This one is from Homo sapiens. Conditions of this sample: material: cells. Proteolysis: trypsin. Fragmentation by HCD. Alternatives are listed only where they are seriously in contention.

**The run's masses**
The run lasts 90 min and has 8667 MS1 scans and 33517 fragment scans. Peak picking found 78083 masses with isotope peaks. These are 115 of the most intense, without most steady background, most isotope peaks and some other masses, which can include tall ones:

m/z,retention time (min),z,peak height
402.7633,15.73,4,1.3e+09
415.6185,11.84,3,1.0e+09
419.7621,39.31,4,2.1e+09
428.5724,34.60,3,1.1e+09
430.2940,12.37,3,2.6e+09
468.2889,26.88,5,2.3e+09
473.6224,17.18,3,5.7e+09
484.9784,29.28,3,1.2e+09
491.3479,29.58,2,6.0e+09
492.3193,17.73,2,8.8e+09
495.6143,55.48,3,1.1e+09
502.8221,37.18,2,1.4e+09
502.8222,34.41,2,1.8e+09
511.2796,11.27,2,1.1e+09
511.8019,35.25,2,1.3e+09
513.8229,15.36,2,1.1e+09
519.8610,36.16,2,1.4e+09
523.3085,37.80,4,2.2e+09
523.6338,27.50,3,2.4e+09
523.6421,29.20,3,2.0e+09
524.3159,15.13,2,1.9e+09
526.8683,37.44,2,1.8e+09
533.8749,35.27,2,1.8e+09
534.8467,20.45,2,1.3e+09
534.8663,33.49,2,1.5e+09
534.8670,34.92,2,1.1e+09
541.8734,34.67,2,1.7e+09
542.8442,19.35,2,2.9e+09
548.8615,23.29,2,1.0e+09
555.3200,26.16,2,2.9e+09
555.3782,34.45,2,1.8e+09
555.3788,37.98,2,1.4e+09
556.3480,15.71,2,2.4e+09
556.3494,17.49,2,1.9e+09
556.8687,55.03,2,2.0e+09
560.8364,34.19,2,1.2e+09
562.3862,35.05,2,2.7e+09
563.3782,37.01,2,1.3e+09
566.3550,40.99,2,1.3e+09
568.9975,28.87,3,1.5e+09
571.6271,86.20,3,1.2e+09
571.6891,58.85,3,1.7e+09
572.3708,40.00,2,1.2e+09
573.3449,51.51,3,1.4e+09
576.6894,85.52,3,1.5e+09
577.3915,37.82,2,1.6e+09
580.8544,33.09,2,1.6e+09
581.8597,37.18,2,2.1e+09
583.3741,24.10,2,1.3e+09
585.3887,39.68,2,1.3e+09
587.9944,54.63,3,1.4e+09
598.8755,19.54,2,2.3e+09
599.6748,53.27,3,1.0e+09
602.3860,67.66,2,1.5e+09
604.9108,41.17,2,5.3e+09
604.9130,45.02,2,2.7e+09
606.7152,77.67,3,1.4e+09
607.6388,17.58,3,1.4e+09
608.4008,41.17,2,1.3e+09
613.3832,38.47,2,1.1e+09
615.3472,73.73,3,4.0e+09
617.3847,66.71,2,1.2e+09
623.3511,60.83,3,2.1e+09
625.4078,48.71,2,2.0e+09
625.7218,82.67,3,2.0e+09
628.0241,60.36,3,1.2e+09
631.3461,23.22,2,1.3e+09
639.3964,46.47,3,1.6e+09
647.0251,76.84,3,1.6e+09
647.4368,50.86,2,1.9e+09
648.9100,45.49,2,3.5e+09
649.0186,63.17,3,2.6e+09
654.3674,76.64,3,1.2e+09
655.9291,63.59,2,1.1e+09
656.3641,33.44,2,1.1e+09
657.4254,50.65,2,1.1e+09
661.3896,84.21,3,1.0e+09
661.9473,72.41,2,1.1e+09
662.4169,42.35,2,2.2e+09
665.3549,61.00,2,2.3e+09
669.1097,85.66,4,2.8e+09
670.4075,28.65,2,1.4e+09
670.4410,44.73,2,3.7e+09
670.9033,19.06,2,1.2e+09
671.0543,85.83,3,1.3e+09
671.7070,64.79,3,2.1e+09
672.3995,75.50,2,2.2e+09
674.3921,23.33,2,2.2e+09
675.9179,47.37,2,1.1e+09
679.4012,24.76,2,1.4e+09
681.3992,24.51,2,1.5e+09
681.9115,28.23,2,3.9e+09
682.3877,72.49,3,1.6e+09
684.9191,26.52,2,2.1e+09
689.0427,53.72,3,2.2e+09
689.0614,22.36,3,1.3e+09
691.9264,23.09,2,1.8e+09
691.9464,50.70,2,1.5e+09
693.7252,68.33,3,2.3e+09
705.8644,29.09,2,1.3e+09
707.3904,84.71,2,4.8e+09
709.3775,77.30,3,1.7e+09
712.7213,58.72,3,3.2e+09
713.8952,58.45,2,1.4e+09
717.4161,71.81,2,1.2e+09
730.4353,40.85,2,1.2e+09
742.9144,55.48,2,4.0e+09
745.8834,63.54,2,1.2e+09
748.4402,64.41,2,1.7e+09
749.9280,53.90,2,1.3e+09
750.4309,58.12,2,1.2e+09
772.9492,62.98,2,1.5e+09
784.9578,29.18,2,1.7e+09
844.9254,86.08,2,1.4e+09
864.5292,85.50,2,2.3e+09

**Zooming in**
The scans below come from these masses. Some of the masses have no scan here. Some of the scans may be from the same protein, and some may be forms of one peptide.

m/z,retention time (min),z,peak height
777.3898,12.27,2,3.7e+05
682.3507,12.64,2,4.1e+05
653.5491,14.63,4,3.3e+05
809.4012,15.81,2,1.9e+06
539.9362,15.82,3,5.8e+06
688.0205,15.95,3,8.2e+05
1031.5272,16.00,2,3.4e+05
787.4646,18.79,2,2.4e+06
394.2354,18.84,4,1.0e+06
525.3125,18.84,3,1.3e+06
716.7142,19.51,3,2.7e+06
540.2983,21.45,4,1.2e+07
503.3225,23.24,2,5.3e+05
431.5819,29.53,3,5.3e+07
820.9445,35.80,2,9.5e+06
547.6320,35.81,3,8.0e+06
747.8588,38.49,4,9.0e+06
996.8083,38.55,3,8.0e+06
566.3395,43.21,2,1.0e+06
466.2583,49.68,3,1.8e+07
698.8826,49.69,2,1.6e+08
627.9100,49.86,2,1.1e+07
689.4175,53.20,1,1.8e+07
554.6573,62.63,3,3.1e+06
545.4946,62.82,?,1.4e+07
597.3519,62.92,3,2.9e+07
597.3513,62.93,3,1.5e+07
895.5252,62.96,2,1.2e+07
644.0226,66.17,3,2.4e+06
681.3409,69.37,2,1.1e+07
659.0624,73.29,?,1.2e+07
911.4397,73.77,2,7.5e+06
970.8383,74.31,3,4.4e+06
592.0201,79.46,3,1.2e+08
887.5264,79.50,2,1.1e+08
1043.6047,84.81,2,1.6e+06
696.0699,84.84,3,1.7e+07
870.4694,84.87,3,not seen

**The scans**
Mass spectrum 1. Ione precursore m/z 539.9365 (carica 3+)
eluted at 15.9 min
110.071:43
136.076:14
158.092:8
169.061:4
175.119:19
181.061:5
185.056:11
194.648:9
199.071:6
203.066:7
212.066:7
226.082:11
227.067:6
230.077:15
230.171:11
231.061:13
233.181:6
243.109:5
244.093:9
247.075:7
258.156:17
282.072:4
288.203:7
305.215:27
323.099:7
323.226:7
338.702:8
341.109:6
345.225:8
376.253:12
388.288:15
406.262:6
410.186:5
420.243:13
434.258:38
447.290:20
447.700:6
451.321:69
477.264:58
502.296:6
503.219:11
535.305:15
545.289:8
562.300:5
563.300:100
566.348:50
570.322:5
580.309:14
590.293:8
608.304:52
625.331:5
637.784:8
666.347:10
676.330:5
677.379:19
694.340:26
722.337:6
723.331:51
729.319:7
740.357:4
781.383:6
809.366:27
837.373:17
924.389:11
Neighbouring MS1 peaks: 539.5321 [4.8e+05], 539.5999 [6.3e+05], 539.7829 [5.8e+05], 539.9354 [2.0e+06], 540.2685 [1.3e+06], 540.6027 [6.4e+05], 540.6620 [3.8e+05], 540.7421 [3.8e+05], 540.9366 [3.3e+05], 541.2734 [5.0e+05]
Fragment matches: y1 +K(+304.21) at 451.321, y2 +D at 566.348, b1 +(+304.21)-E at 434.258, b2 +E at 563.300, b3 +M at 694.340, b4 +D at 809.366, b5 +D at 924.389, y3-NH3 at 677.379, y3-H2O++ at 338.702, b2-H2O at 545.289, b3-H2O at 676.330, a1 at 406.262, a2 at 535.305, a3 at 666.347, whole tag at 305.215
Peptide matches:
- (+304.21)-EEMDDQDK(+304.21) (very high)
From: Thyroid hormone receptor-associated protein 3 (THRAP3, Q9Y2W1)

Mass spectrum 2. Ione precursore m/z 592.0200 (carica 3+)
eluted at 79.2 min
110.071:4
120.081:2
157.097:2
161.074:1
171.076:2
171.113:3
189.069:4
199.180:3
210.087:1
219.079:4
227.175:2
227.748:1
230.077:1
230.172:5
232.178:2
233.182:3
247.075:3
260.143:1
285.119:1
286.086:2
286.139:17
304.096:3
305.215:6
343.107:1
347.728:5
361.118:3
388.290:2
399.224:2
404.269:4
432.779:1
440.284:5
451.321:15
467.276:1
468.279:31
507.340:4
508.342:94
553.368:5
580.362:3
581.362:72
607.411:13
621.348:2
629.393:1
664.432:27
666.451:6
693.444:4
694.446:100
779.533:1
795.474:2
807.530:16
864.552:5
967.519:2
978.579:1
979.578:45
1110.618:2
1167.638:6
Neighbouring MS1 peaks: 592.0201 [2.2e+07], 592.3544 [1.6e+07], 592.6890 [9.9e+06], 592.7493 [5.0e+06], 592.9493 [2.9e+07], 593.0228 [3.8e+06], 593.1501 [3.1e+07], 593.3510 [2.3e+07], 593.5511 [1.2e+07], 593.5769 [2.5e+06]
Fragment matches: y1 +K(+304.21) at 451.321, y2 +G at 508.342, y3 +V at 607.411, y4 +G at 664.432, y5 +M at 795.474, y7 +GD at 967.519, b1 +(+304.21)-Y at 468.279, b2 +I at 581.362, b3 +I at 694.446, b4 +I at 807.530, b5 +G at 864.552, b6 +D at 979.578, b7 +M at 1110.618, b8 +G at 1167.638, a1 at 440.284, a2 at 553.368, a3 at 666.451, a4 at 779.533, internal GV at 157.097, internal MG-CO at 161.074, internal IG at 171.113, internal MG at 189.069, internal II-CO at 199.180, internal DM-CO at 219.079, internal II at 227.175, internal DM at 247.075, internal IGD at 286.139, internal GDM at 304.096, internal GDMG at 361.118, internal IIGD at 399.224, whole tag at 305.215
Peptide matches:
- (+304.21)-YIIIGDMGVGK(+304.21) (very high)
From: Ras-related protein Rab-14 (RAB14, P61106)

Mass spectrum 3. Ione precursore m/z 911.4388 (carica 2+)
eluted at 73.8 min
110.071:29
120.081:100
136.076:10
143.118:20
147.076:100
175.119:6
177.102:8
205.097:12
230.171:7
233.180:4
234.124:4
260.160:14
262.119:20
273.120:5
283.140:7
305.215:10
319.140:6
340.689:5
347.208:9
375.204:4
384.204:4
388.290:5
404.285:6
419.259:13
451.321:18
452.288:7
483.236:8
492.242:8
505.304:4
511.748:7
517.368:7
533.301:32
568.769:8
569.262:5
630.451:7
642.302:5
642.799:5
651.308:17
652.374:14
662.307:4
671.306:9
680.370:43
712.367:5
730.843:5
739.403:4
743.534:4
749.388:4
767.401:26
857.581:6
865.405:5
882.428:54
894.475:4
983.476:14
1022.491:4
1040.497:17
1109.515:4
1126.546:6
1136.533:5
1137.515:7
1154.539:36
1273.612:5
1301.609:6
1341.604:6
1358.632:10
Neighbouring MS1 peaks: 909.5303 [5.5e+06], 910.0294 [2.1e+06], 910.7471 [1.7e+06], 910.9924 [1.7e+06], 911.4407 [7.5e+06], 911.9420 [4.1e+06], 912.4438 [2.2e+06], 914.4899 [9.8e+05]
Fragment matches: y1 +Q at 147.076, y2 +I at 260.160, b1 +(+304.21)-N at 419.259, b2 +N at 533.301, b3 +F at 680.370, b4 +S at 767.401, b5 +D at 882.428, b6 +T at 983.476, b7 +G at 1040.497, b8 +N at 1154.539, b9 +F at 1301.609, b10 +G at 1358.632, y6-NH3 at 651.308, b4-H2O at 749.388, b5-NH3 at 865.405, b7-H2O at 1022.491, b8-H2O at 1136.533, b8-NH3 at 1137.515, b10-NH3 at 1341.604, a2 at 505.304, a3 at 652.374, a4 at 739.403, a8 at 1126.546, a9 at 1273.612, internal FG-CO at 177.102, internal FG at 205.097, internal NF-CO at 234.124, internal NF at 262.119, internal TGN at 273.120, internal GNF at 319.140, internal GFGI at 375.204, imm F at 120.081, whole tag at 305.215
Peptide matches:
- (+304.21)-NNFSDTGNFGFGIQ (very high)
From: Large ribosomal subunit protein uL5 (RPL11, P62913)

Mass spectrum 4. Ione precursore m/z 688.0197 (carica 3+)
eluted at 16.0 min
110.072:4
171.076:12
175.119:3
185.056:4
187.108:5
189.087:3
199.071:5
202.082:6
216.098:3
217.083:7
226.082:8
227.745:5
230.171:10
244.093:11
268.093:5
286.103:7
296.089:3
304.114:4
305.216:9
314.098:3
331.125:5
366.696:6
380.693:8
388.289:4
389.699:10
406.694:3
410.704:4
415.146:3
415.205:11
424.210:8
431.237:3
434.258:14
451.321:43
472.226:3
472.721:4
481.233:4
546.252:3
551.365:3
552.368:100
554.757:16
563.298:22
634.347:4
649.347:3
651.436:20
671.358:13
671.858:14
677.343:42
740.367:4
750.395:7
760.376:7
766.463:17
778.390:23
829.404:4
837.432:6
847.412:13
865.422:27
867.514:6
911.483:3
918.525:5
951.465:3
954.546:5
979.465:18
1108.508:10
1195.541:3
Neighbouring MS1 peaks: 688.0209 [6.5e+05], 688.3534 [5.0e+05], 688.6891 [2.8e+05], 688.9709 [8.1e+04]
Fragment matches: y1 +K(+304.21) at 451.321, y2 +T at 552.368, y3 +V at 651.436, y4 +D at 766.463, y5 +T at 867.514, y6 +S at 954.546, b1 +(+304.21)-E at 434.258, b2 +E at 563.298, b3 +N at 677.343, b4 +T at 778.390, b5 +S at 865.422, b6 +N at 979.465, b7 +E at 1108.508, b8 +S at 1195.541, b4-H2O at 760.376, b5-H2O at 847.412, a3 at 649.347, a4 at 750.395, a5 at 837.432, a6 at 951.465, internal TS-H2O at 171.076, internal TS at 189.087, internal ES-H2O at 199.071, internal SN at 202.082, internal NT at 216.098, internal ES at 217.083, internal EN-H2O at 226.082, internal EN at 244.093, internal STD-H2O at 286.103, internal STD at 304.114, internal SNE at 331.125, whole tag at 305.216
Peptide matches:
- (+304.21)-EENTSNESTDVTK(+304.21) (very high)
From: Histone acetyltransferase p300 (EP300, Q09472)

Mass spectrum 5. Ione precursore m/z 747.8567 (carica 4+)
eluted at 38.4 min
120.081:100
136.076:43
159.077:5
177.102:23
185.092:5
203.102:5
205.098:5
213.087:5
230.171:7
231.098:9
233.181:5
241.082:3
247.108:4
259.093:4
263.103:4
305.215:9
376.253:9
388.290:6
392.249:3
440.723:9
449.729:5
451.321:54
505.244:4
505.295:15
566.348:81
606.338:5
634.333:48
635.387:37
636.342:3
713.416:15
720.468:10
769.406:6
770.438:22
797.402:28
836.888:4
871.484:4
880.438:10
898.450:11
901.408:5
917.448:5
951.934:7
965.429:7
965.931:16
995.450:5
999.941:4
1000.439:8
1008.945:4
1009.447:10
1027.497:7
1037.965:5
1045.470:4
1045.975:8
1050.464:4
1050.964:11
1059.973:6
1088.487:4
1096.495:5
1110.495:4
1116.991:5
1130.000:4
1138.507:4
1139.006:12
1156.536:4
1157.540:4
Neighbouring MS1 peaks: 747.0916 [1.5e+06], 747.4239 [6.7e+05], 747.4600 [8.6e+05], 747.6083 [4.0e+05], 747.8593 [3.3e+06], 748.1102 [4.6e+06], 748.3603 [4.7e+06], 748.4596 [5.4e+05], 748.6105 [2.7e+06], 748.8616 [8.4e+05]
Fragment matches: y1 +K(+304.21) at 451.321, y2 +D at 566.348, y3 +F at 713.416, y4 +G at 770.438, y5 +T at 871.484, b1 +(+304.21)-A at 376.253, b2 +E at 505.295, b3 +E at 634.333, b4 +Y at 797.402, b5 +T at 898.450, b6 +E at 1027.497, b7 +E at 1156.536, b13++ at 965.429, b14++ +S at 1008.945, b17++ +TTG at 1138.507, b5-H2O at 880.438, b14-H2O++ at 999.941, b14-NH3++ at 1000.439, b15-H2O++ at 1050.464, b15-NH3++ at 1050.964, b17-NH3++ at 1130.000, a3 at 606.338, a4 at 769.406, internal TG at 159.077, internal GF-CO at 177.102, internal TT-H2O at 185.092, internal TT at 203.102, internal GF at 205.098, internal TE-H2O at 213.087, internal TE at 231.098, internal EE-H2O at 241.082, internal EE at 259.093, internal FD at 263.103, imm F at 120.081, imm Y at 136.076, whole tag at 305.215, b14++ M+1 at 1009.447, b7 M+1 at 1157.540
Peptide matches:
- (+304.21)-AEEYTEETEEREESTTGFDK(+304.21) (very high)
From: Thyroid hormone receptor-associated protein 3 (THRAP3, Q9Y2W1)

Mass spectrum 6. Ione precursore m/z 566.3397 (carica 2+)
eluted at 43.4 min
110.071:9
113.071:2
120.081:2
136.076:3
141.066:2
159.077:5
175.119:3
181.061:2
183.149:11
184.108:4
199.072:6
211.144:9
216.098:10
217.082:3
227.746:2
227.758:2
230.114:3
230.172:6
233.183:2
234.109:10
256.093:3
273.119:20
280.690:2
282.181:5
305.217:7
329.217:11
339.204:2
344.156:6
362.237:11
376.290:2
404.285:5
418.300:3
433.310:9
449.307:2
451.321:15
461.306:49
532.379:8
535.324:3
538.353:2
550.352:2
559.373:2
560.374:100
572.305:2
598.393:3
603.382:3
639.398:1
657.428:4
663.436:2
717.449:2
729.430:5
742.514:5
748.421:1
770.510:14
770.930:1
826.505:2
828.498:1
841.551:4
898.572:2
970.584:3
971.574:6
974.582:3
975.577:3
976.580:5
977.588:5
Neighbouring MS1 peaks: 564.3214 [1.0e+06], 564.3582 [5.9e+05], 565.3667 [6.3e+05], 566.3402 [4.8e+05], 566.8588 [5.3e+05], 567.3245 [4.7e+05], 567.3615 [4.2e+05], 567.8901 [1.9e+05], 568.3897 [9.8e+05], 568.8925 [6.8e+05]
Fragment matches: y2 +TN at 234.109, y6 at 572.305, b1 +(+304.21)-G at 362.237, b2 +V at 461.306, b3 +V at 560.374, b4 +P at 657.428, b5 +L at 770.510, b6 +A at 841.551, b7 +G at 898.572, y2-H2O at 216.098, y2-NH3 at 217.082, y3-H2O at 273.119, y4-H2O at 344.156, a2 at 433.310, a3 at 532.379, a5 at 742.514, internal GT-H2O at 141.066, internal GT at 159.077, internal PL-CO at 183.149, internal PL at 211.144, internal AGT at 230.114, internal PLA at 282.181, internal PLAG at 339.204, whole tag at 305.217
Peptide matches:
- (+304.21)-GVVPLAGTN (very high)
From: Fructose-bisphosphate aldolase A (ALDOA, P04075)

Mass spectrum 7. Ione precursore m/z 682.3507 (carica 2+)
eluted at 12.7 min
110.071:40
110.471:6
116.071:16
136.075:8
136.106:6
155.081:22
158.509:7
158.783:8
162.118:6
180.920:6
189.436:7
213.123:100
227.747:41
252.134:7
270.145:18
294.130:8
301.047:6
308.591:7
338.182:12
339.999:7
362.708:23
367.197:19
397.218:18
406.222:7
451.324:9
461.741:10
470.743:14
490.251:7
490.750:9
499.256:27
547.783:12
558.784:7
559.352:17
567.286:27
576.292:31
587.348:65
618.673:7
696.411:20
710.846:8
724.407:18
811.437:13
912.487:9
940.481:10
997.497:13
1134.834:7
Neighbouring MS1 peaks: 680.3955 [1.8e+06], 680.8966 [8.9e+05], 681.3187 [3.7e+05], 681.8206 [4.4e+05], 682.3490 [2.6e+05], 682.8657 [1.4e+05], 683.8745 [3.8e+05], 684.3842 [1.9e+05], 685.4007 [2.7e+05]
Fragment matches: y1 +P at 116.071, y2 +P at 213.123, y3 +G at 270.145, y4 +P at 367.197, b4 at 587.348, b5 +H at 724.407, b6 +S at 811.437, b6++ at 406.222, b7 +E at 940.481, b7++ at 470.743, b8 +G at 997.497, b8++ at 499.256, b9++ +P at 547.783, b10++ +G at 576.292, y3-H2O at 252.134, b6-H2O++ at 397.218, b7-H2O++ at 461.741, b8-H2O++ at 490.251, b10-H2O++ at 567.286, a4 at 559.352, a5 at 696.411, a7 at 912.487, internal GP at 155.081, imm H at 110.071, b8-H2O++ M+1 at 490.750
Peptide matches:
- (+304.21)-GGPAHSEGPGPP (very high)
From: Rhomboid domain-containing protein 3 (RHBDD3, Q9Y3P4)

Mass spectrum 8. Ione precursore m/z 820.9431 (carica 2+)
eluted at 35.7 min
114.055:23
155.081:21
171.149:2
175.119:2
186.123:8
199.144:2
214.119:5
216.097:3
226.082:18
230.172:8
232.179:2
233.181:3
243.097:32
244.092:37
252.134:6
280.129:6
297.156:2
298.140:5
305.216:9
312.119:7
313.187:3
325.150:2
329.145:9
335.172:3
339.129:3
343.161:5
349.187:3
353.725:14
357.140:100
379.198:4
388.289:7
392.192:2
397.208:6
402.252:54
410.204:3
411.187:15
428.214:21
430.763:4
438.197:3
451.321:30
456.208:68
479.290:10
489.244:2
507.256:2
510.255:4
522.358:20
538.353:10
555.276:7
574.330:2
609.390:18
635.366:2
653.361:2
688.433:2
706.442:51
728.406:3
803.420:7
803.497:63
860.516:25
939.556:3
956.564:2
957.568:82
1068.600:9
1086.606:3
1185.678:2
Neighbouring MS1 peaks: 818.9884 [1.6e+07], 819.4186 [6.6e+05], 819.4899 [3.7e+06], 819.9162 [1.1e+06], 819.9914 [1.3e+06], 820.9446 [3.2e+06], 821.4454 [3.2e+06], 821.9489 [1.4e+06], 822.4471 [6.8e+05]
Fragment matches: y1 +K(+304.21) at 451.321, y2 +A at 522.358, y3 +S at 609.390, y4 +P at 706.442, y5 +P at 803.497, y6 +G at 860.516, y6++ at 430.763, y7 +P at 957.568, y7++ at 479.290, y8 +E at 1086.606, y9 +V at 1185.678, b1 +(+42.01)-A at 114.055, b2 +E at 243.097, b3 +N at 357.140, b4 +V at 456.208, b5 +V at 555.276, y4-H2O at 688.433, y7-H2O at 939.556, y8-H2O at 1068.600, b3-H2O at 339.129, b4-H2O at 438.197, a3 at 329.145, a4 at 428.214, internal PG at 155.081, internal VV-CO at 171.149, internal NV-CO at 186.123, internal VV at 199.144, internal NV at 214.119, internal EN-CO at 216.097, internal EN-H2O at 226.082, internal EN at 244.092, internal PGP at 252.134, internal NVV at 313.187, internal ENV-H2O at 325.150, internal ENV at 343.161, internal PGPP at 349.187, internal PGPPSA at 507.256, whole tag at 305.216
Peptide matches:
- (+42.01)-AENVVEPGPPSAK(+304.21) (very high)
From: Histone acetyltransferase p300 (EP300, Q09472)

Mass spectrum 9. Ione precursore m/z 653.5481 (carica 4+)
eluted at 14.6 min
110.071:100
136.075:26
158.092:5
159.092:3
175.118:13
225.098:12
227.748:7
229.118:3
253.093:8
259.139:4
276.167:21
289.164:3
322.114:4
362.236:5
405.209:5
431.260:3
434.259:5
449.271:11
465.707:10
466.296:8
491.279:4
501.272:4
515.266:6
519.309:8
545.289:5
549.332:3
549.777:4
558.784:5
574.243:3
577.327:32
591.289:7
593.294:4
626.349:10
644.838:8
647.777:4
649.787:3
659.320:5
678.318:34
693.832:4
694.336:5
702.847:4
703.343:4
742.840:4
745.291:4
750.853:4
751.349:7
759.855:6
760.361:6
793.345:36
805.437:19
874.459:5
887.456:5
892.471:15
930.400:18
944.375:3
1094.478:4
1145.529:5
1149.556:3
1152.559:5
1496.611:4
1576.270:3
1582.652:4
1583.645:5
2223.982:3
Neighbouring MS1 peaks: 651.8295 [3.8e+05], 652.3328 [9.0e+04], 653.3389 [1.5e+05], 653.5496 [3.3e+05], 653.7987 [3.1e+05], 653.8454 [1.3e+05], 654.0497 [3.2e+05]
Fragment matches: y1 +R at 175.118, y2 +T at 276.167, y3 +E at 405.209, y4 +W at 591.289, y5 +S at 678.318, y6 +D at 793.345, y7 +H at 930.400, y7++ at 465.707, y10++ +SNY at 647.777, y13 +SSN at 1582.652, b1 +(+304.21)-G at 362.236, b2 +S at 449.271, b3 +Q at 577.327, b5 +ID at 805.437, b6 +S at 892.471, b7++ +H at 515.266, b8++ +S at 558.784, b10++ +SN at 659.320, b12++ +SN at 759.855, y1-NH3 at 158.092, y2-NH3 at 259.139, b2-H2O at 431.260, b6-H2O at 874.459, b8-H2O++ at 549.777, b9-H2O++ at 593.294, b11-H2O++ at 693.832, b12-H2O++ at 750.853, b12-NH3++ at 751.349, a3 at 549.332, internal SH at 225.098, internal ID at 229.118, internal HD at 253.093, imm H at 110.071, imm Y at 136.075, imm W at 159.092, b11-H2O++ M+1 at 694.336, b12++ M+1 at 760.361, y13 M+1 at 1583.645
Peptide matches:
- (+304.21)-GSQIDSHSSNSNYHDSWETR (very high)
From: Zinc finger CCCH domain-containing protein 13 (ZC3H13, Q5T200)

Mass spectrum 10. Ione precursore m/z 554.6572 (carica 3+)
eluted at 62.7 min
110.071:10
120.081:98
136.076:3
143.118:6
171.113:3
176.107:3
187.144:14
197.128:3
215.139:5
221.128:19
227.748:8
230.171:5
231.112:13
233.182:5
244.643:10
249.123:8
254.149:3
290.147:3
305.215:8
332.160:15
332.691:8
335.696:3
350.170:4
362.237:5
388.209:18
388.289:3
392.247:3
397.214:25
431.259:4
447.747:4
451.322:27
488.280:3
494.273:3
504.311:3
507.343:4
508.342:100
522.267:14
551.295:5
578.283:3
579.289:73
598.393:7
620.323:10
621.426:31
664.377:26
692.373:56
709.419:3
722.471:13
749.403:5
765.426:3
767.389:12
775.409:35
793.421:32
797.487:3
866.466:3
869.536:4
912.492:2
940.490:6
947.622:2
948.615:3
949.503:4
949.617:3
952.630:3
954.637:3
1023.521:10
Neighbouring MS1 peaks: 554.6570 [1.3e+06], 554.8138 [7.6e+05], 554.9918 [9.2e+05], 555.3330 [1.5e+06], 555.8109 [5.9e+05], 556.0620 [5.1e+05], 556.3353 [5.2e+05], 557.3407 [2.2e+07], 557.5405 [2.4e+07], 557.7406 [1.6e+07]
Fragment matches: y1 +K(+304.21) at 451.322, y2 +G at 508.342, y3 +L at 621.426, y4 +T at 722.471, y5 +F at 869.536, b1 +(+304.21)-G at 362.237, b2 +C(+57.02) at 522.267, b3 +G at 579.289, b4 +I at 692.373, b5 +T at 793.421, b6 +F at 940.490, b5-H2O at 775.409, b7-H2O at 1023.521, a2 at 494.273, a3 at 551.295, a4 at 664.377, a5 at 765.426, a6 at 912.492, internal GI-CO at 143.118, internal GI at 171.113, internal IT-CO at 187.144, internal IT-H2O at 197.128, internal IT at 215.139, internal TF-CO at 221.128, internal TF-H2O at 231.112, internal TF at 249.123, internal TFT-H2O at 332.160, internal TFT at 350.170, imm F at 120.081, whole tag at 305.215
Peptide matches:
- (+304.21)-GC(+57.02)GITFTLGK(+304.21) (very high)
From: Mitochondrial enolase superfamily member 1 (ENOSF1, Q7L5Y1)

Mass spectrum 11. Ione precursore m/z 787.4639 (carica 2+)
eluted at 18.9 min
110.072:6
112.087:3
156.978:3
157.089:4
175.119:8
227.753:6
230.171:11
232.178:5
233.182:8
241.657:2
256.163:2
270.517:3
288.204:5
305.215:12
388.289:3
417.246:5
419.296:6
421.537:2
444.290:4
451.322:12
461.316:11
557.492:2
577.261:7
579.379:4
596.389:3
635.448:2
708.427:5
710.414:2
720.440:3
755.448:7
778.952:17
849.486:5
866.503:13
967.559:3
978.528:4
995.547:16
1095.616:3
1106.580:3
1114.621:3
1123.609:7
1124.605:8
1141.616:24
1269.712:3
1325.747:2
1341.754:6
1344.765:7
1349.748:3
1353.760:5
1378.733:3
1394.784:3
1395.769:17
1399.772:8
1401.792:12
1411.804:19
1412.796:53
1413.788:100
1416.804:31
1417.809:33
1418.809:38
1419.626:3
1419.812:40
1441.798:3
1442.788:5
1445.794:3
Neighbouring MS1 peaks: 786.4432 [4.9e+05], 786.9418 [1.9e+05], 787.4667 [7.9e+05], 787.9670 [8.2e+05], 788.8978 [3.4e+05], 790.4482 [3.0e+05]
Fragment matches: y1 +K(+304.21) at 451.322, y2 +Q at 579.379, y3 +E at 708.427, b1 +(+304.21)-R at 461.316, b4 +YLE at 866.503, b5 +E at 995.547, b6 +Q at 1123.609, y6-H2O at 1095.616, b3-NH3 at 720.440, b4-NH3 at 849.486, b5-NH3 at 978.528, b6-NH3 at 1106.580, a2 at 596.389, a5 at 967.559, precursor-NH3++ at 778.952, imm R-NH3 at 112.087, whole tag at 305.215, b6 M+1 at 1124.605
Peptide matches:
- (+304.21)-RYLEEQK(+304.21) (high)
From: Thyroid hormone receptor-associated protein 3 (THRAP3, Q9Y2W1)

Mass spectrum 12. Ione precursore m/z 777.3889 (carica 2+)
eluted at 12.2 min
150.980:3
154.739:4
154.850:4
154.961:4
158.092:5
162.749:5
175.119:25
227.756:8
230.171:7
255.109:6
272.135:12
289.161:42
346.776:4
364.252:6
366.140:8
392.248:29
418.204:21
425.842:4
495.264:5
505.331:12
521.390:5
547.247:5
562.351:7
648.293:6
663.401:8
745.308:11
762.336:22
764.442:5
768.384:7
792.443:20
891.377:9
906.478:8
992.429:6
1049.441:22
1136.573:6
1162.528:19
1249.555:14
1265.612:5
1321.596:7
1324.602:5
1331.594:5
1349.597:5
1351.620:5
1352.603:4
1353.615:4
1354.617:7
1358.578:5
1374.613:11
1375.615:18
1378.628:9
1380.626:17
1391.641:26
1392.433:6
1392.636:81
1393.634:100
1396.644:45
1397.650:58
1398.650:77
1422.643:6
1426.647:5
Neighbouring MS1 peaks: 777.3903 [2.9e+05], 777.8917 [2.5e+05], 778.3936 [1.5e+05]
Fragment matches: y1 +R at 175.119, y2 +N at 289.161, y3 +E at 418.204, y4 +E at 547.247, y5 +T at 648.293, y6 +N at 762.336, y7 +E at 891.377, y8 +T at 992.429, y9 +G at 1049.441, y10 +I at 1162.528, b1 +(+304.21)-S at 392.248, b2 +I at 505.331, b3 +G at 562.351, b4 +T at 663.401, b5 +E at 792.443, b6 +N at 906.478, b8 +TE at 1136.573, b9 +E at 1265.612, y1-NH3 at 158.092, y2-NH3 at 272.135, y6-NH3 at 745.308, a1 at 364.252, a5 at 764.442, precursor-H2O++ at 768.384
Peptide matches:
- (+304.21)-SIGTENTEENR (very high)
From: Fructose-bisphosphate aldolase A (ALDOA, P04075)

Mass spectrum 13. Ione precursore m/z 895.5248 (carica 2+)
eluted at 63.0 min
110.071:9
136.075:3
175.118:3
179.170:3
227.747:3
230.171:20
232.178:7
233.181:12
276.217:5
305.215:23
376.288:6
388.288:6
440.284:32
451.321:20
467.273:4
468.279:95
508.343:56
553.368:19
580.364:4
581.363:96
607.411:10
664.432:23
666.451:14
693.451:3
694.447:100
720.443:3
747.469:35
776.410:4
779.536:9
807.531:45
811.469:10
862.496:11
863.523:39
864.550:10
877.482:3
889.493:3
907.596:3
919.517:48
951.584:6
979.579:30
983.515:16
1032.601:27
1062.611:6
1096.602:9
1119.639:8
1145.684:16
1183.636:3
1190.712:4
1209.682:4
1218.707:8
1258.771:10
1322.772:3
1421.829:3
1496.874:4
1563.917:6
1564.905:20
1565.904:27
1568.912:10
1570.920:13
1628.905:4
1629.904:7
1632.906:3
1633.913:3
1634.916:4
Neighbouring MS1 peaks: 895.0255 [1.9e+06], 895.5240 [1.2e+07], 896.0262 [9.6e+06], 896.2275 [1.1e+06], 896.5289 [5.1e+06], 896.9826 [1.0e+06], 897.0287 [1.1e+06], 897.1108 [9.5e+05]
Against scan 2, the neutral mass is about 16.00 Da heavier. Shared peaks include scan 2's b3, b4, b5, b6, y1, y2, y3 and y4. Moved by the same mass: scan 2's b8 to 1183.636, y5 to 811.469, y7 to 983.515.
Fragment matches: y1 +K(+304.21) at 451.321, y2 +G at 508.343, y3 +V at 607.411, y4 +G at 664.432, y5 +M(+15.99) at 811.469, y7 +GD at 983.515, y8 +I at 1096.602, y9 +I at 1209.682, y10 +I at 1322.772, b1 +(+304.21)-Y at 468.279, b2 +I at 581.363, b3 +I at 694.447, b4 +I at 807.531, b5 +G at 864.550, b6 +D at 979.579, b8 +M(+15.99)G at 1183.636, y5-CH4SO at 747.469, y6-CH4SO at 862.496, y7-CH4SO at 919.517, y8-CH4SO at 1032.601, y9-CH4SO at 1145.684, y10-CH4SO at 1258.771, b7-CH4SO at 1062.611, b8-CH4SO at 1119.639, b9-CH4SO at 1218.707, a1 at 440.284, a2 at 553.368, a3 at 666.451, a4 at 779.536, a6 at 951.584, precursor-CH4SO++ at 863.523, imm Y at 136.075, whole tag at 305.215
Peptide matches:
- (+304.21)-YIIIGDM(+15.99)GVGK(+304.21) (very high)
From: Ras-related protein Rab-14 (RAB14, P61106)

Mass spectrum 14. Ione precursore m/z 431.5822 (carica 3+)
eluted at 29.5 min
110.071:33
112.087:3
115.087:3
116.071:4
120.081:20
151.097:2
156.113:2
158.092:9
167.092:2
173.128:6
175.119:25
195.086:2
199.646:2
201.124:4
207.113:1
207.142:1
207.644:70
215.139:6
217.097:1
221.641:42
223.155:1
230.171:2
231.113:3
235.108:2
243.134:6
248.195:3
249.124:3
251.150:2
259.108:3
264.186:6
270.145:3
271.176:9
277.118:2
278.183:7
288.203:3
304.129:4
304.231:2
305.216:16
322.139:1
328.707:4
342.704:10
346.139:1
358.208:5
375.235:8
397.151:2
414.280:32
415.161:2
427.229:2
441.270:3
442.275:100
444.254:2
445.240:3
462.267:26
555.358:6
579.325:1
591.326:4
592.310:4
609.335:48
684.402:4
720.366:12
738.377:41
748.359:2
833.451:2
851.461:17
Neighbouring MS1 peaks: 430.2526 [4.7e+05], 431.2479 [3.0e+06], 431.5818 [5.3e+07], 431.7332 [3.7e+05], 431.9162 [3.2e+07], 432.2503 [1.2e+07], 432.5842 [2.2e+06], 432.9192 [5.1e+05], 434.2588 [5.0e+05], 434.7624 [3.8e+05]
Fragment matches: y1 +R at 175.119, y2 +L at 288.203, y3 +S at 375.235, y4 +S at 462.267, y5 +F at 609.335, y6 +E at 738.377, y7 +L at 851.461, b1 +(+304.21)-H at 442.275, b1++ at 221.641, b2 +L at 555.358, b2++ at 278.183, b3 +E at 684.402, b3++ at 342.704, y1-NH3 at 158.092, y2-NH3 at 271.176, y3-NH3 at 358.208, y4-H2O at 444.254, y4-NH3 at 445.240, y5-H2O at 591.326, y5-NH3 at 592.310, y6-H2O at 720.366, y7-H2O at 833.451, a1 at 414.280, internal SL-CO at 173.128, internal SL at 201.124, internal FS-CO at 207.113, internal LE-CO at 215.139, internal FS-H2O at 217.097, internal FS at 235.108, internal LE at 243.134, internal EF-CO at 249.124, internal EF-H2O at 259.108, internal EF at 277.118, internal FSS-H2O at 304.129, internal FSS at 322.139, imm H at 110.071, imm R-NH3 at 112.087, imm F at 120.081, whole tag at 305.216
Peptide matches:
- (+304.21)-HLEFSSLR (very high)
From: Histone acetyltransferase p300 (EP300, Q09472)

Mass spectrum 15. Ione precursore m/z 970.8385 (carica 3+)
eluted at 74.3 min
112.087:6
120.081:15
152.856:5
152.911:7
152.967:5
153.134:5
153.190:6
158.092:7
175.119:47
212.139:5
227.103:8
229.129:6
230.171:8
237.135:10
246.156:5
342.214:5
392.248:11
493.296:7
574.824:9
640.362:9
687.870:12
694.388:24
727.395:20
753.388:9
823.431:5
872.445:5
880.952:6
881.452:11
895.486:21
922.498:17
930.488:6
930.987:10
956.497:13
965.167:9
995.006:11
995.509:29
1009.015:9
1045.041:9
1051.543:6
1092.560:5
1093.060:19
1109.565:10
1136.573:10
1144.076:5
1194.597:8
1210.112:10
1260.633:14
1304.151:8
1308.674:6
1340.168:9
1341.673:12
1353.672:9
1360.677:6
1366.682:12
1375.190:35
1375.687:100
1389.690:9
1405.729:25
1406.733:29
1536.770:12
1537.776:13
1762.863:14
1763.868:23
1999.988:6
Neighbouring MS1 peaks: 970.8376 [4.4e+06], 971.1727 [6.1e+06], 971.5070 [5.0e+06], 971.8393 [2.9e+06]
Fragment matches: y1 +R at 175.119, y2 +A at 246.156, y6 at 694.388, y7 +E at 823.431, y8 +V at 922.498, y9 +E at 1051.543, y12 +GTV at 1308.674, y13 +P at 1405.729, y14 +M at 1536.770, y16 +PE at 1762.863, y20++ at 1092.560, b1 +(+304.21)-S at 392.248, b2 +T at 493.296, b3 +F at 640.362, b4 +S at 727.395, b6 +PA at 895.486, b8++ +PR at 574.824, b10++ +PE at 687.870, b11++ +M at 753.388, b14++ +PGT at 880.952, b15++ +V at 930.488, b16++ +E at 995.006, y1-NH3 at 158.092, y2-NH3 at 229.129, y3-NH3 at 342.214, b14-NH3++ at 872.445, b20-NH3++ at 1194.597, precursor-NH3+++ at 965.167, internal PE at 227.103, imm R-NH3 at 112.087, imm F at 120.081, b14++ M+1 at 881.452, b15++ M+1 at 930.987, y13 M+1 at 1406.733, y14 M+1 at 1537.776, y16 M+1 at 1763.868
Peptide matches:
- (+304.21)-STFSPAPRPEMPGTVEVESTFLAR (very high)
From: PHD finger protein 3 (PHF3, Q92576)

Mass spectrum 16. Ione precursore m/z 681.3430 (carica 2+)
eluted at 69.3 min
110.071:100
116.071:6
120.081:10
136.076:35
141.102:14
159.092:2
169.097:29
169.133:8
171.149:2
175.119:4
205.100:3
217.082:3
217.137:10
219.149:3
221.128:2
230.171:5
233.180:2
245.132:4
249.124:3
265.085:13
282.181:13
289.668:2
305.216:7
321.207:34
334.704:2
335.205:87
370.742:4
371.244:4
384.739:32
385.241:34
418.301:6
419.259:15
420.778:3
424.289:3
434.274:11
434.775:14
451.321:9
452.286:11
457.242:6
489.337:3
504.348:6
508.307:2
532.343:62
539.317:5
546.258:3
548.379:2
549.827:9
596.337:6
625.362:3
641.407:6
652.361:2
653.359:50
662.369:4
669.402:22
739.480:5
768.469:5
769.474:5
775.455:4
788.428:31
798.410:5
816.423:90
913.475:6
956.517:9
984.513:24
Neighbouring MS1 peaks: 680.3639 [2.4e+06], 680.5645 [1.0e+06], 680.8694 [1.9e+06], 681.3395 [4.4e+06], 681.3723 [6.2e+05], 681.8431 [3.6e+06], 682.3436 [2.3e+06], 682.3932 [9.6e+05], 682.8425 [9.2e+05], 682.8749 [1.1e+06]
Fragment matches: y2 +MD at 265.085, y5 +PAL at 546.258, b1 +(+304.21)-F at 452.286, b2 +S at 539.317, b3 +G at 596.337, b4 +G at 653.359, b5 +Y at 816.423, b6 +P at 913.475, b7 +A at 984.513, b5-H2O at 798.410, a1 at 424.289, a4 at 625.362, a5 at 788.428, a7 at 956.517, internal PAL at 282.181, imm F at 120.081, imm Y at 136.076, whole tag at 305.216
Peptide matches:
- (+304.21)-FSGGYPALMD (very high)
From: Protein NipSnap homolog 1 (NIPSNAP1, Q9BPW8)

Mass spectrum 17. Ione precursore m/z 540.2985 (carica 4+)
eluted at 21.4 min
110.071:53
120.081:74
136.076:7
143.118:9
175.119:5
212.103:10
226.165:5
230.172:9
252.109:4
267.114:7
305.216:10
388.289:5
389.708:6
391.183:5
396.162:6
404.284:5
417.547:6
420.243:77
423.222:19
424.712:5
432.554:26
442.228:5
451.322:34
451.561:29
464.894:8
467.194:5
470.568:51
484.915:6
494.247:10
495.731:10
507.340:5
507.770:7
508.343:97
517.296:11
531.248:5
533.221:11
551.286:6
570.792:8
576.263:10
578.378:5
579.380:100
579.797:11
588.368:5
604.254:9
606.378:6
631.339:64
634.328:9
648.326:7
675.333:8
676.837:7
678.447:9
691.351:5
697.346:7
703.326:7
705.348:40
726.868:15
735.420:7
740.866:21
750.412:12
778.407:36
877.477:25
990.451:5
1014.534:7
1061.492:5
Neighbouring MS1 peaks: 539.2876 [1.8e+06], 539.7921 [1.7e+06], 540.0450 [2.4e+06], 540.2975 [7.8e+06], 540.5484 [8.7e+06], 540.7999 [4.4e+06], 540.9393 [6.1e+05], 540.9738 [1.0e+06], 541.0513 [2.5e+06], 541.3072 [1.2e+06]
Fragment matches: y1 +K(+304.21) at 451.322, y1++ at 226.165, y2 +G at 508.343, y3 +A at 579.380, y4 +V at 678.447, b1 +(+304.21)-D at 420.243, b2 +P at 517.296, b3 +N at 631.339, b4 +F at 778.407, b5 +V at 877.477, b6 +H at 1014.534, b6++ at 507.770, b7++ +S at 551.286, b8++ +G at 579.797, b9++ +H at 648.326, b9+++ at 432.554, b10++ +G at 676.837, b10+++ at 451.561, b11++ +G at 705.348, b11+++ at 470.568, b12++ +A at 740.866, b12+++ at 494.247, b8-H2O++ at 570.792, a4 at 750.412, internal PN at 212.103, internal GHG at 252.109, imm H at 110.071, imm F at 120.081, whole tag at 305.216
Peptide matches:
- (+304.21)-DPNFVHSGHGGAVAGK(+304.21) (very high)
From: INO80 complex subunit C (INO80C, Q6PI98)

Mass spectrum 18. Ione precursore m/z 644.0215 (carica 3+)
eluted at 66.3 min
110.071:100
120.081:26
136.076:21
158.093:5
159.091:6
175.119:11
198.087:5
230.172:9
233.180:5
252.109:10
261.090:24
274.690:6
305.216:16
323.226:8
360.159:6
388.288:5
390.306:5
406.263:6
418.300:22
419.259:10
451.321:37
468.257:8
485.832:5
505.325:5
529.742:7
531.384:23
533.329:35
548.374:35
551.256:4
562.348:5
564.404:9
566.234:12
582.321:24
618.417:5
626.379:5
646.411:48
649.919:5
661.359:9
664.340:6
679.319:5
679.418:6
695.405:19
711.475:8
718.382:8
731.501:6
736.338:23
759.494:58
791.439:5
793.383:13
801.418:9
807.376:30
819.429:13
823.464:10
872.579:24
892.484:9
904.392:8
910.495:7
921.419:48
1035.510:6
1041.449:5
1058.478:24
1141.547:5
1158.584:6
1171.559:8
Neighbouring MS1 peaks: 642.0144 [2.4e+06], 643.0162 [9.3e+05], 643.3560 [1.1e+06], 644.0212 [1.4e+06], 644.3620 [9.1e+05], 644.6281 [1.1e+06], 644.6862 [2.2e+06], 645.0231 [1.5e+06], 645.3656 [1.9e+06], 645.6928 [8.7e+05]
Fragment matches: y1 +R at 175.119, y5 at 566.234, y6 +I at 679.319, y7 +G at 736.338, y8 +A at 807.376, y9 +N at 921.419, y10 +H at 1058.478, y10++ at 529.742, y11 +I at 1171.559, b1 +(+304.21)-L at 418.300, b2 +D at 533.329, b3 +I at 646.411, b4 +L at 759.494, b5 +I at 872.579, b6++ +H at 505.325, b7++ +N at 562.348, b9++ +AG at 626.379, y1-NH3 at 158.093, y7-NH3++ at 360.159, y9-NH3 at 904.392, y10-NH3 at 1041.449, a1 at 390.306, a3 at 618.417, a4 at 731.501, internal HN at 252.109, imm H at 110.071, whole tag at 305.216
Peptide matches:
- (+304.21)-LDILIHNAGISSC(+57.02)GR (very high)
From: Dehydrogenase/reductase SDR family member 13 (DHRS13, Q6UX07)

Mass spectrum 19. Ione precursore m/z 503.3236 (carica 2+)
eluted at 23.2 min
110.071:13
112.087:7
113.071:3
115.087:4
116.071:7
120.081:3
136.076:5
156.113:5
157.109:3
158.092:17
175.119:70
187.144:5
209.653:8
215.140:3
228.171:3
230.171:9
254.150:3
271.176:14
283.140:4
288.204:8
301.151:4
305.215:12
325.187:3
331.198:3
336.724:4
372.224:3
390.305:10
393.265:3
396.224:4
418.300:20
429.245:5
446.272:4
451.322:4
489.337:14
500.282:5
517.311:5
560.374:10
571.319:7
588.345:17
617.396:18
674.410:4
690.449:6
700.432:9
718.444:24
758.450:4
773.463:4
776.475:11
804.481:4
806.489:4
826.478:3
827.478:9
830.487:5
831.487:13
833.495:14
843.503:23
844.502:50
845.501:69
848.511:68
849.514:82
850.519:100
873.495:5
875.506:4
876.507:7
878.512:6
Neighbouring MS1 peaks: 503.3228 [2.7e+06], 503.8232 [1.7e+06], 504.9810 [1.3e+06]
Fragment matches: y1 +R at 175.119, y2 +L at 288.204, y4 +GT at 446.272, y5 +A at 517.311, y6 +A at 588.345, b1 +(+304.21)-I at 418.300, b2 +A at 489.337, b3 +A at 560.374, b4 +G at 617.396, b5 +T at 718.444, y1-H2O at 157.109, y1-NH3 at 158.092, y2-NH3 at 271.176, y3-NH3 at 372.224, y4-NH3 at 429.245, y5-NH3 at 500.282, y6-NH3 at 571.319, b5-H2O at 700.432, a1 at 390.305, a5 at 690.449, internal AAGT at 301.151, imm R-NH3 at 112.087, whole tag at 305.215
Peptide matches:
- (+304.21)-IAAGTLR (very high)
From: Diphthine methyl ester synthase (DPH5, Q9H2P9)

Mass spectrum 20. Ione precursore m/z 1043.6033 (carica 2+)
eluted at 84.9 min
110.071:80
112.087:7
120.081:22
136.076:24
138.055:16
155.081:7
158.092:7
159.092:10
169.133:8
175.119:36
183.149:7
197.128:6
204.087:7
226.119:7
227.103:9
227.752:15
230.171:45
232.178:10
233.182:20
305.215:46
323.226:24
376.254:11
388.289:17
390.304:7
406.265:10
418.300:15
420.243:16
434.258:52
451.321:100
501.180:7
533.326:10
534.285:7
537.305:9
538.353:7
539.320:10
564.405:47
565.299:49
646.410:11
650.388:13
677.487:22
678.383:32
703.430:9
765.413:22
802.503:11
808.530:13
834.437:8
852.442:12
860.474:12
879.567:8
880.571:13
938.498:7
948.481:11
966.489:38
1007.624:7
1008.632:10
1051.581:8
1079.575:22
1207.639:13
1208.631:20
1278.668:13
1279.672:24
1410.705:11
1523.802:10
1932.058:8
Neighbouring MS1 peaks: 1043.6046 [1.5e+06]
Fragment matches: y1 +K(+304.21) at 451.321, y2 +I at 564.405, y3 +I at 677.487, y4 +M at 808.530, y5 +A at 879.567, y6 +Q at 1007.624, b1 +(+304.21)-E at 434.258, b2 +M at 565.299, b3 +I at 678.383, b4 +S at 765.413, b5 +S at 852.442, b6 +N at 966.489, b7 +I at 1079.575, b8 +Q at 1207.639, b9 +A at 1278.668, b5-H2O at 834.437, b6-H2O at 948.481, a1 at 406.265, a2 at 537.305, a3 at 650.388, a6 at 938.498, a7 at 1051.581, whole tag at 305.215
Peptide matches:
- (+304.21)-EMISSNIQAMIIK(+304.21) (very high)
From: Diphthine--ammonia ligase (DPH6, Q7L8W6)

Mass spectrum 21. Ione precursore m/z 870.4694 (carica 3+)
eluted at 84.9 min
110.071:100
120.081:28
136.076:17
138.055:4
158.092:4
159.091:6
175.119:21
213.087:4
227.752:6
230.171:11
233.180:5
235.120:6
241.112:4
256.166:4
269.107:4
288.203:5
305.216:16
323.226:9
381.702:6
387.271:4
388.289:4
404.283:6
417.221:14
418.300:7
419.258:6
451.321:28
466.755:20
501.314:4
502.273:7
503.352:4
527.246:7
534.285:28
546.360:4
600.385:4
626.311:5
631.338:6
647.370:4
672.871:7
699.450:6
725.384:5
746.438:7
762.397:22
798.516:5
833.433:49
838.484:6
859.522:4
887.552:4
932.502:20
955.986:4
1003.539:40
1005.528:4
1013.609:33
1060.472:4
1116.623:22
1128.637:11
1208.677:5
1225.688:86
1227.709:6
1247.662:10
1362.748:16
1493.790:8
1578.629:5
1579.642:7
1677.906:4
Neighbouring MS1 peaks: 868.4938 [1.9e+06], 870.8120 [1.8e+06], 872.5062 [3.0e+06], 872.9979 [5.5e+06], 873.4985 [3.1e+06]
Fragment matches: y1 +R at 175.119, y4 +VLN at 501.314, y5 +V at 600.385, y6 +V at 699.450, y7 +V at 798.516, y10 +GSA at 1013.609, y11 +D at 1128.637, y12 +P at 1225.688, y13 +H at 1362.748, y14 +M at 1493.790, y16 +AL at 1677.906, b1 +(+304.21)-N at 419.258, b2 +D at 534.285, b3 +L at 647.370, b4 +D at 762.397, b5 +A at 833.433, b6 +V at 932.502, b7 +A at 1003.539, b8 +L at 1116.623, b9 +M at 1247.662, b16++ at 955.986, b17++ +V at 1005.528, y1-NH3 at 158.092, y13-H2O++ at 672.871, internal PD at 213.087, internal HP at 235.120, internal MH-CO at 241.112, internal MH at 269.107, internal PDGSAV at 527.246, imm H at 110.071, whole tag at 305.216
Peptide matches:
- (+304.21)-NDLDAVALMHPDGSAVVVVLNR (high)
From: Lysosomal acid glucosylceramidase (GBA1, P04062)

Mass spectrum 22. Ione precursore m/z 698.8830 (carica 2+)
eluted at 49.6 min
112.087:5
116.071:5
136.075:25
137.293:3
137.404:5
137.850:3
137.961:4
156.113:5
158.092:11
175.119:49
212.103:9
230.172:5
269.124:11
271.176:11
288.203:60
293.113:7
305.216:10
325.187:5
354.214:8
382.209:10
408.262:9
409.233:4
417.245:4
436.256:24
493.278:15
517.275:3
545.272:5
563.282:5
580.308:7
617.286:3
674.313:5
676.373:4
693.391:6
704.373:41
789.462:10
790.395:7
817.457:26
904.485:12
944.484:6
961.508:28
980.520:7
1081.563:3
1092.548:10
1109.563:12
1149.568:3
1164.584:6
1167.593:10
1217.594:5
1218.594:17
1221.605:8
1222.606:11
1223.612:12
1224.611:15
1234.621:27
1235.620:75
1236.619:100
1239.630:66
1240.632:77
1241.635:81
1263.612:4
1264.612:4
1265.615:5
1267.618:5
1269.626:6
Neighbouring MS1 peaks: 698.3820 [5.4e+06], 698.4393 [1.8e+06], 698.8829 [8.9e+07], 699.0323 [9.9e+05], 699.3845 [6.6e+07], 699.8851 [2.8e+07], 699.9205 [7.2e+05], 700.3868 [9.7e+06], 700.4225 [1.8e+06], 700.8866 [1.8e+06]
Fragment matches: y1 +R at 175.119, y2 +L at 288.203, y3 +E at 417.245, y4 +Y at 580.308, y5 +I at 693.391, y7 +PN at 904.485, y8 +G at 961.508, b1 +(+304.21)-M at 436.256, b2 +G at 493.278, b4 +PN at 704.373, b5 +I at 817.457, b6 +Y at 980.520, b7 +E at 1109.563, y1-NH3 at 158.092, y2-NH3 at 271.176, y4-NH3 at 563.282, y5-NH3 at 676.373, y8-NH3 at 944.484, a1 at 408.262, a5 at 789.462, a7 at 1081.563, internal GPN at 269.124, internal PNI at 325.187, internal GPNI at 382.209, imm R-NH3 at 112.087, imm Y at 136.075, whole tag at 305.216
Peptide matches:
- (+304.21)-MGPNIYELR (very high)
From: Protein NipSnap homolog 1 (NIPSNAP1, Q9BPW8)

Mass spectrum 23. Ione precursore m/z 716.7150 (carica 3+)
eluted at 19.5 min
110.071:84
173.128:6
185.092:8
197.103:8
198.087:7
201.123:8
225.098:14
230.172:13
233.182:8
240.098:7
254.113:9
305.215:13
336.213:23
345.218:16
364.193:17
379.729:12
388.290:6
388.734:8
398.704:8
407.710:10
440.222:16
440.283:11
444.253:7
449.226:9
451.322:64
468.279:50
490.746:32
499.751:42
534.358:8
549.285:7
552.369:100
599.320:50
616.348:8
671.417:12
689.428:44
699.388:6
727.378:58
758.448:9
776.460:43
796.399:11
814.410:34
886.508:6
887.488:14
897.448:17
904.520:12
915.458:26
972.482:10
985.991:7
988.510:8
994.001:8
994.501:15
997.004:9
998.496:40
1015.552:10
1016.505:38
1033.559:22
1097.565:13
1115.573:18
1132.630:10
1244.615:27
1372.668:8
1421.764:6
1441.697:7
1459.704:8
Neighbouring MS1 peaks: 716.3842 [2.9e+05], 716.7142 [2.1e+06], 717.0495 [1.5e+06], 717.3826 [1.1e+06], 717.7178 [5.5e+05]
Fragment matches: y1 +K(+304.21) at 451.322, y2 +T at 552.369, y3 +H at 689.428, y3++ at 345.218, y4 +S at 776.460, y4++ at 388.734, y5 +Q at 904.520, y6 +E at 1033.559, y7 +V at 1132.630, y10 +STT at 1421.764, b1 +(+304.21)-Y at 468.279, b2 +M at 599.320, b3 +Q at 727.378, b4 +S at 814.410, b5 +T at 915.458, b6 +T at 1016.505, b7 +V at 1115.573, b8 +E at 1244.615, b9 +Q at 1372.668, b10 +S at 1459.704, y2-H2O at 534.358, y3-H2O at 671.417, y3-H2O++ at 336.213, y4-H2O at 758.448, y4-H2O++ at 379.729, y5-H2O at 886.508, y5-NH3 at 887.488, y5-NH3++ at 444.253, y6-H2O at 1015.552, b4-H2O at 796.399, b5-H2O at 897.448, b6-H2O at 998.496, b7-H2O at 1097.565, b10-H2O at 1441.697, a1 at 440.283, a3 at 699.388, a6 at 988.510, internal TV-CO at 173.128, internal SH-CO at 197.103, internal TV at 201.123, internal SH at 225.098, imm H at 110.071, whole tag at 305.215
Peptide matches:
- (+304.21)-YMQSTTVEQSHTK(+304.21) (very high)
From: Semaphorin-4D (SEMA4D, Q92854)

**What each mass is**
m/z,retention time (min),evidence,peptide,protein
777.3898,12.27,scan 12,(+304.21)-SIGTENTEENR,ALDOA
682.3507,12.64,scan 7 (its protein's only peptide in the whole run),(+304.21)-GGPAHSEGPGPP,RHBDD3 (rests on one peptide)
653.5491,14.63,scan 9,(+304.21)-GSQIDSHSSNSNYHDSWETR,ZC3H13
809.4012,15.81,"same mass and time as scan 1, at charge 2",(+304.21)-EEMDDQDK(+304.21),THRAP3
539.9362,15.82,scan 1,(+304.21)-EEMDDQDK(+304.21),THRAP3
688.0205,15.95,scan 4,(+304.21)-EENTSNESTDVTK(+304.21),EP300
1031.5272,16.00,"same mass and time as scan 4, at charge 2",(+304.21)-EENTSNESTDVTK(+304.21),EP300
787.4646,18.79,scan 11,(+304.21)-RYLEEQK(+304.21),THRAP3
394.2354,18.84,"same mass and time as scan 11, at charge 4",(+304.21)-RYLEEQK(+304.21),THRAP3
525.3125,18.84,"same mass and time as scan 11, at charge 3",(+304.21)-RYLEEQK(+304.21),THRAP3
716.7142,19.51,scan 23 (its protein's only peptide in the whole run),(+304.21)-YMQSTTVEQSHTK(+304.21),SEMA4D (rests on one peptide)
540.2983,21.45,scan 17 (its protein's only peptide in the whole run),(+304.21)-DPNFVHSGHGGAVAGK(+304.21),INO80C (rests on one peptide)
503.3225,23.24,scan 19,(+304.21)-IAAGTLR,DPH5
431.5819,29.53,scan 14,(+304.21)-HLEFSSLR,EP300
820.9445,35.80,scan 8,(+42.01)-AENVVEPGPPSAK(+304.21),EP300
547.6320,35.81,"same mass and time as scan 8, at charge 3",(+42.01)-AENVVEPGPPSAK(+304.21),EP300
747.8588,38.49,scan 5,(+304.21)-AEEYTEETEEREESTTGFDK(+304.21),THRAP3
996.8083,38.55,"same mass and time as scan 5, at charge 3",(+304.21)-AEEYTEETEEREESTTGFDK(+304.21),THRAP3
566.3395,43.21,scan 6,(+304.21)-GVVPLAGTN,ALDOA
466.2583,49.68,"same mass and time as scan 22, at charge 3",(+304.21)-MGPNIYELR,NIPSNAP1
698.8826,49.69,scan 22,(+304.21)-MGPNIYELR,NIPSNAP1
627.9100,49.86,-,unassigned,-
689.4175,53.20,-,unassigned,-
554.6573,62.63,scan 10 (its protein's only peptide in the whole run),(+304.21)-GC(+57.02)GITFTLGK(+304.21),ENOSF1 (rests on one peptide)
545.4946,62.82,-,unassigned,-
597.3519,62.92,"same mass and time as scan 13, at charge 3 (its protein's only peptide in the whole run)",(+304.21)-YIIIGDM(+15.99)GVGK(+304.21),RAB14 (rests on one peptide)
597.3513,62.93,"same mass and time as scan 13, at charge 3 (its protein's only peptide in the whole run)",(+304.21)-YIIIGDM(+15.99)GVGK(+304.21),RAB14 (rests on one peptide)
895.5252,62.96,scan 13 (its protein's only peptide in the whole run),(+304.21)-YIIIGDM(+15.99)GVGK(+304.21),RAB14 (rests on one peptide)
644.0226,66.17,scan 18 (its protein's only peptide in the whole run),(+304.21)-LDILIHNAGISSC(+57.02)GR,DHRS13 (rests on one peptide)
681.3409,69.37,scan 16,(+304.21)-FSGGYPALMD,NIPSNAP1
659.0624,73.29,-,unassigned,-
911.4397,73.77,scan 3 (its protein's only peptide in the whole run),(+304.21)-NNFSDTGNFGFGIQ,RPL11 (rests on one peptide)
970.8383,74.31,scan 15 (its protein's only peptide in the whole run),(+304.21)-STFSPAPRPEMPGTVEVESTFLAR,PHF3 (rests on one peptide)
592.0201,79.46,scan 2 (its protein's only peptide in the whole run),(+304.21)-YIIIGDMGVGK(+304.21),RAB14 (rests on one peptide)
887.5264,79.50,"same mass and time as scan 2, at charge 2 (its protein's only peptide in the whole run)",(+304.21)-YIIIGDMGVGK(+304.21),RAB14 (rests on one peptide)
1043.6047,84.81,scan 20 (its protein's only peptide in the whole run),(+304.21)-EMISSNIQAMIIK(+304.21),DPH6 (rests on one peptide)
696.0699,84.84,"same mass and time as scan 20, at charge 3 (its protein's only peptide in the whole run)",(+304.21)-EMISSNIQAMIIK(+304.21),DPH6 (rests on one peptide)
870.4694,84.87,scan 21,(+304.21)-NDLDAVALMHPDGSAVVVVLNR,GBA1

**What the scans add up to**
- Scans 1, 5 and 11: 3 peptides of Thyroid hormone receptor-associated protein 3 (THRAP3, Q9Y2W1). These scans cover residues 347-353, 428-435 and 792-811 of its 955 residues.
- Scans 4, 8 and 14: 3 peptides of Histone acetyltransferase p300 (EP300, Q09472). These scans cover residues 2-14, 1530-1542 and 1638-1645 of its 2414 residues.
- Scans 6 and 12: 2 peptides of Fructose-bisphosphate aldolase A (ALDOA, P04075). These scans cover residues 46-56 and 112-120 of its 364 residues.
- Scans 16 and 22: 2 peptides of Protein NipSnap homolog 1 (NIPSNAP1, Q9BPW8). These scans cover residues 128-137 and 180-188 of its 284 residues.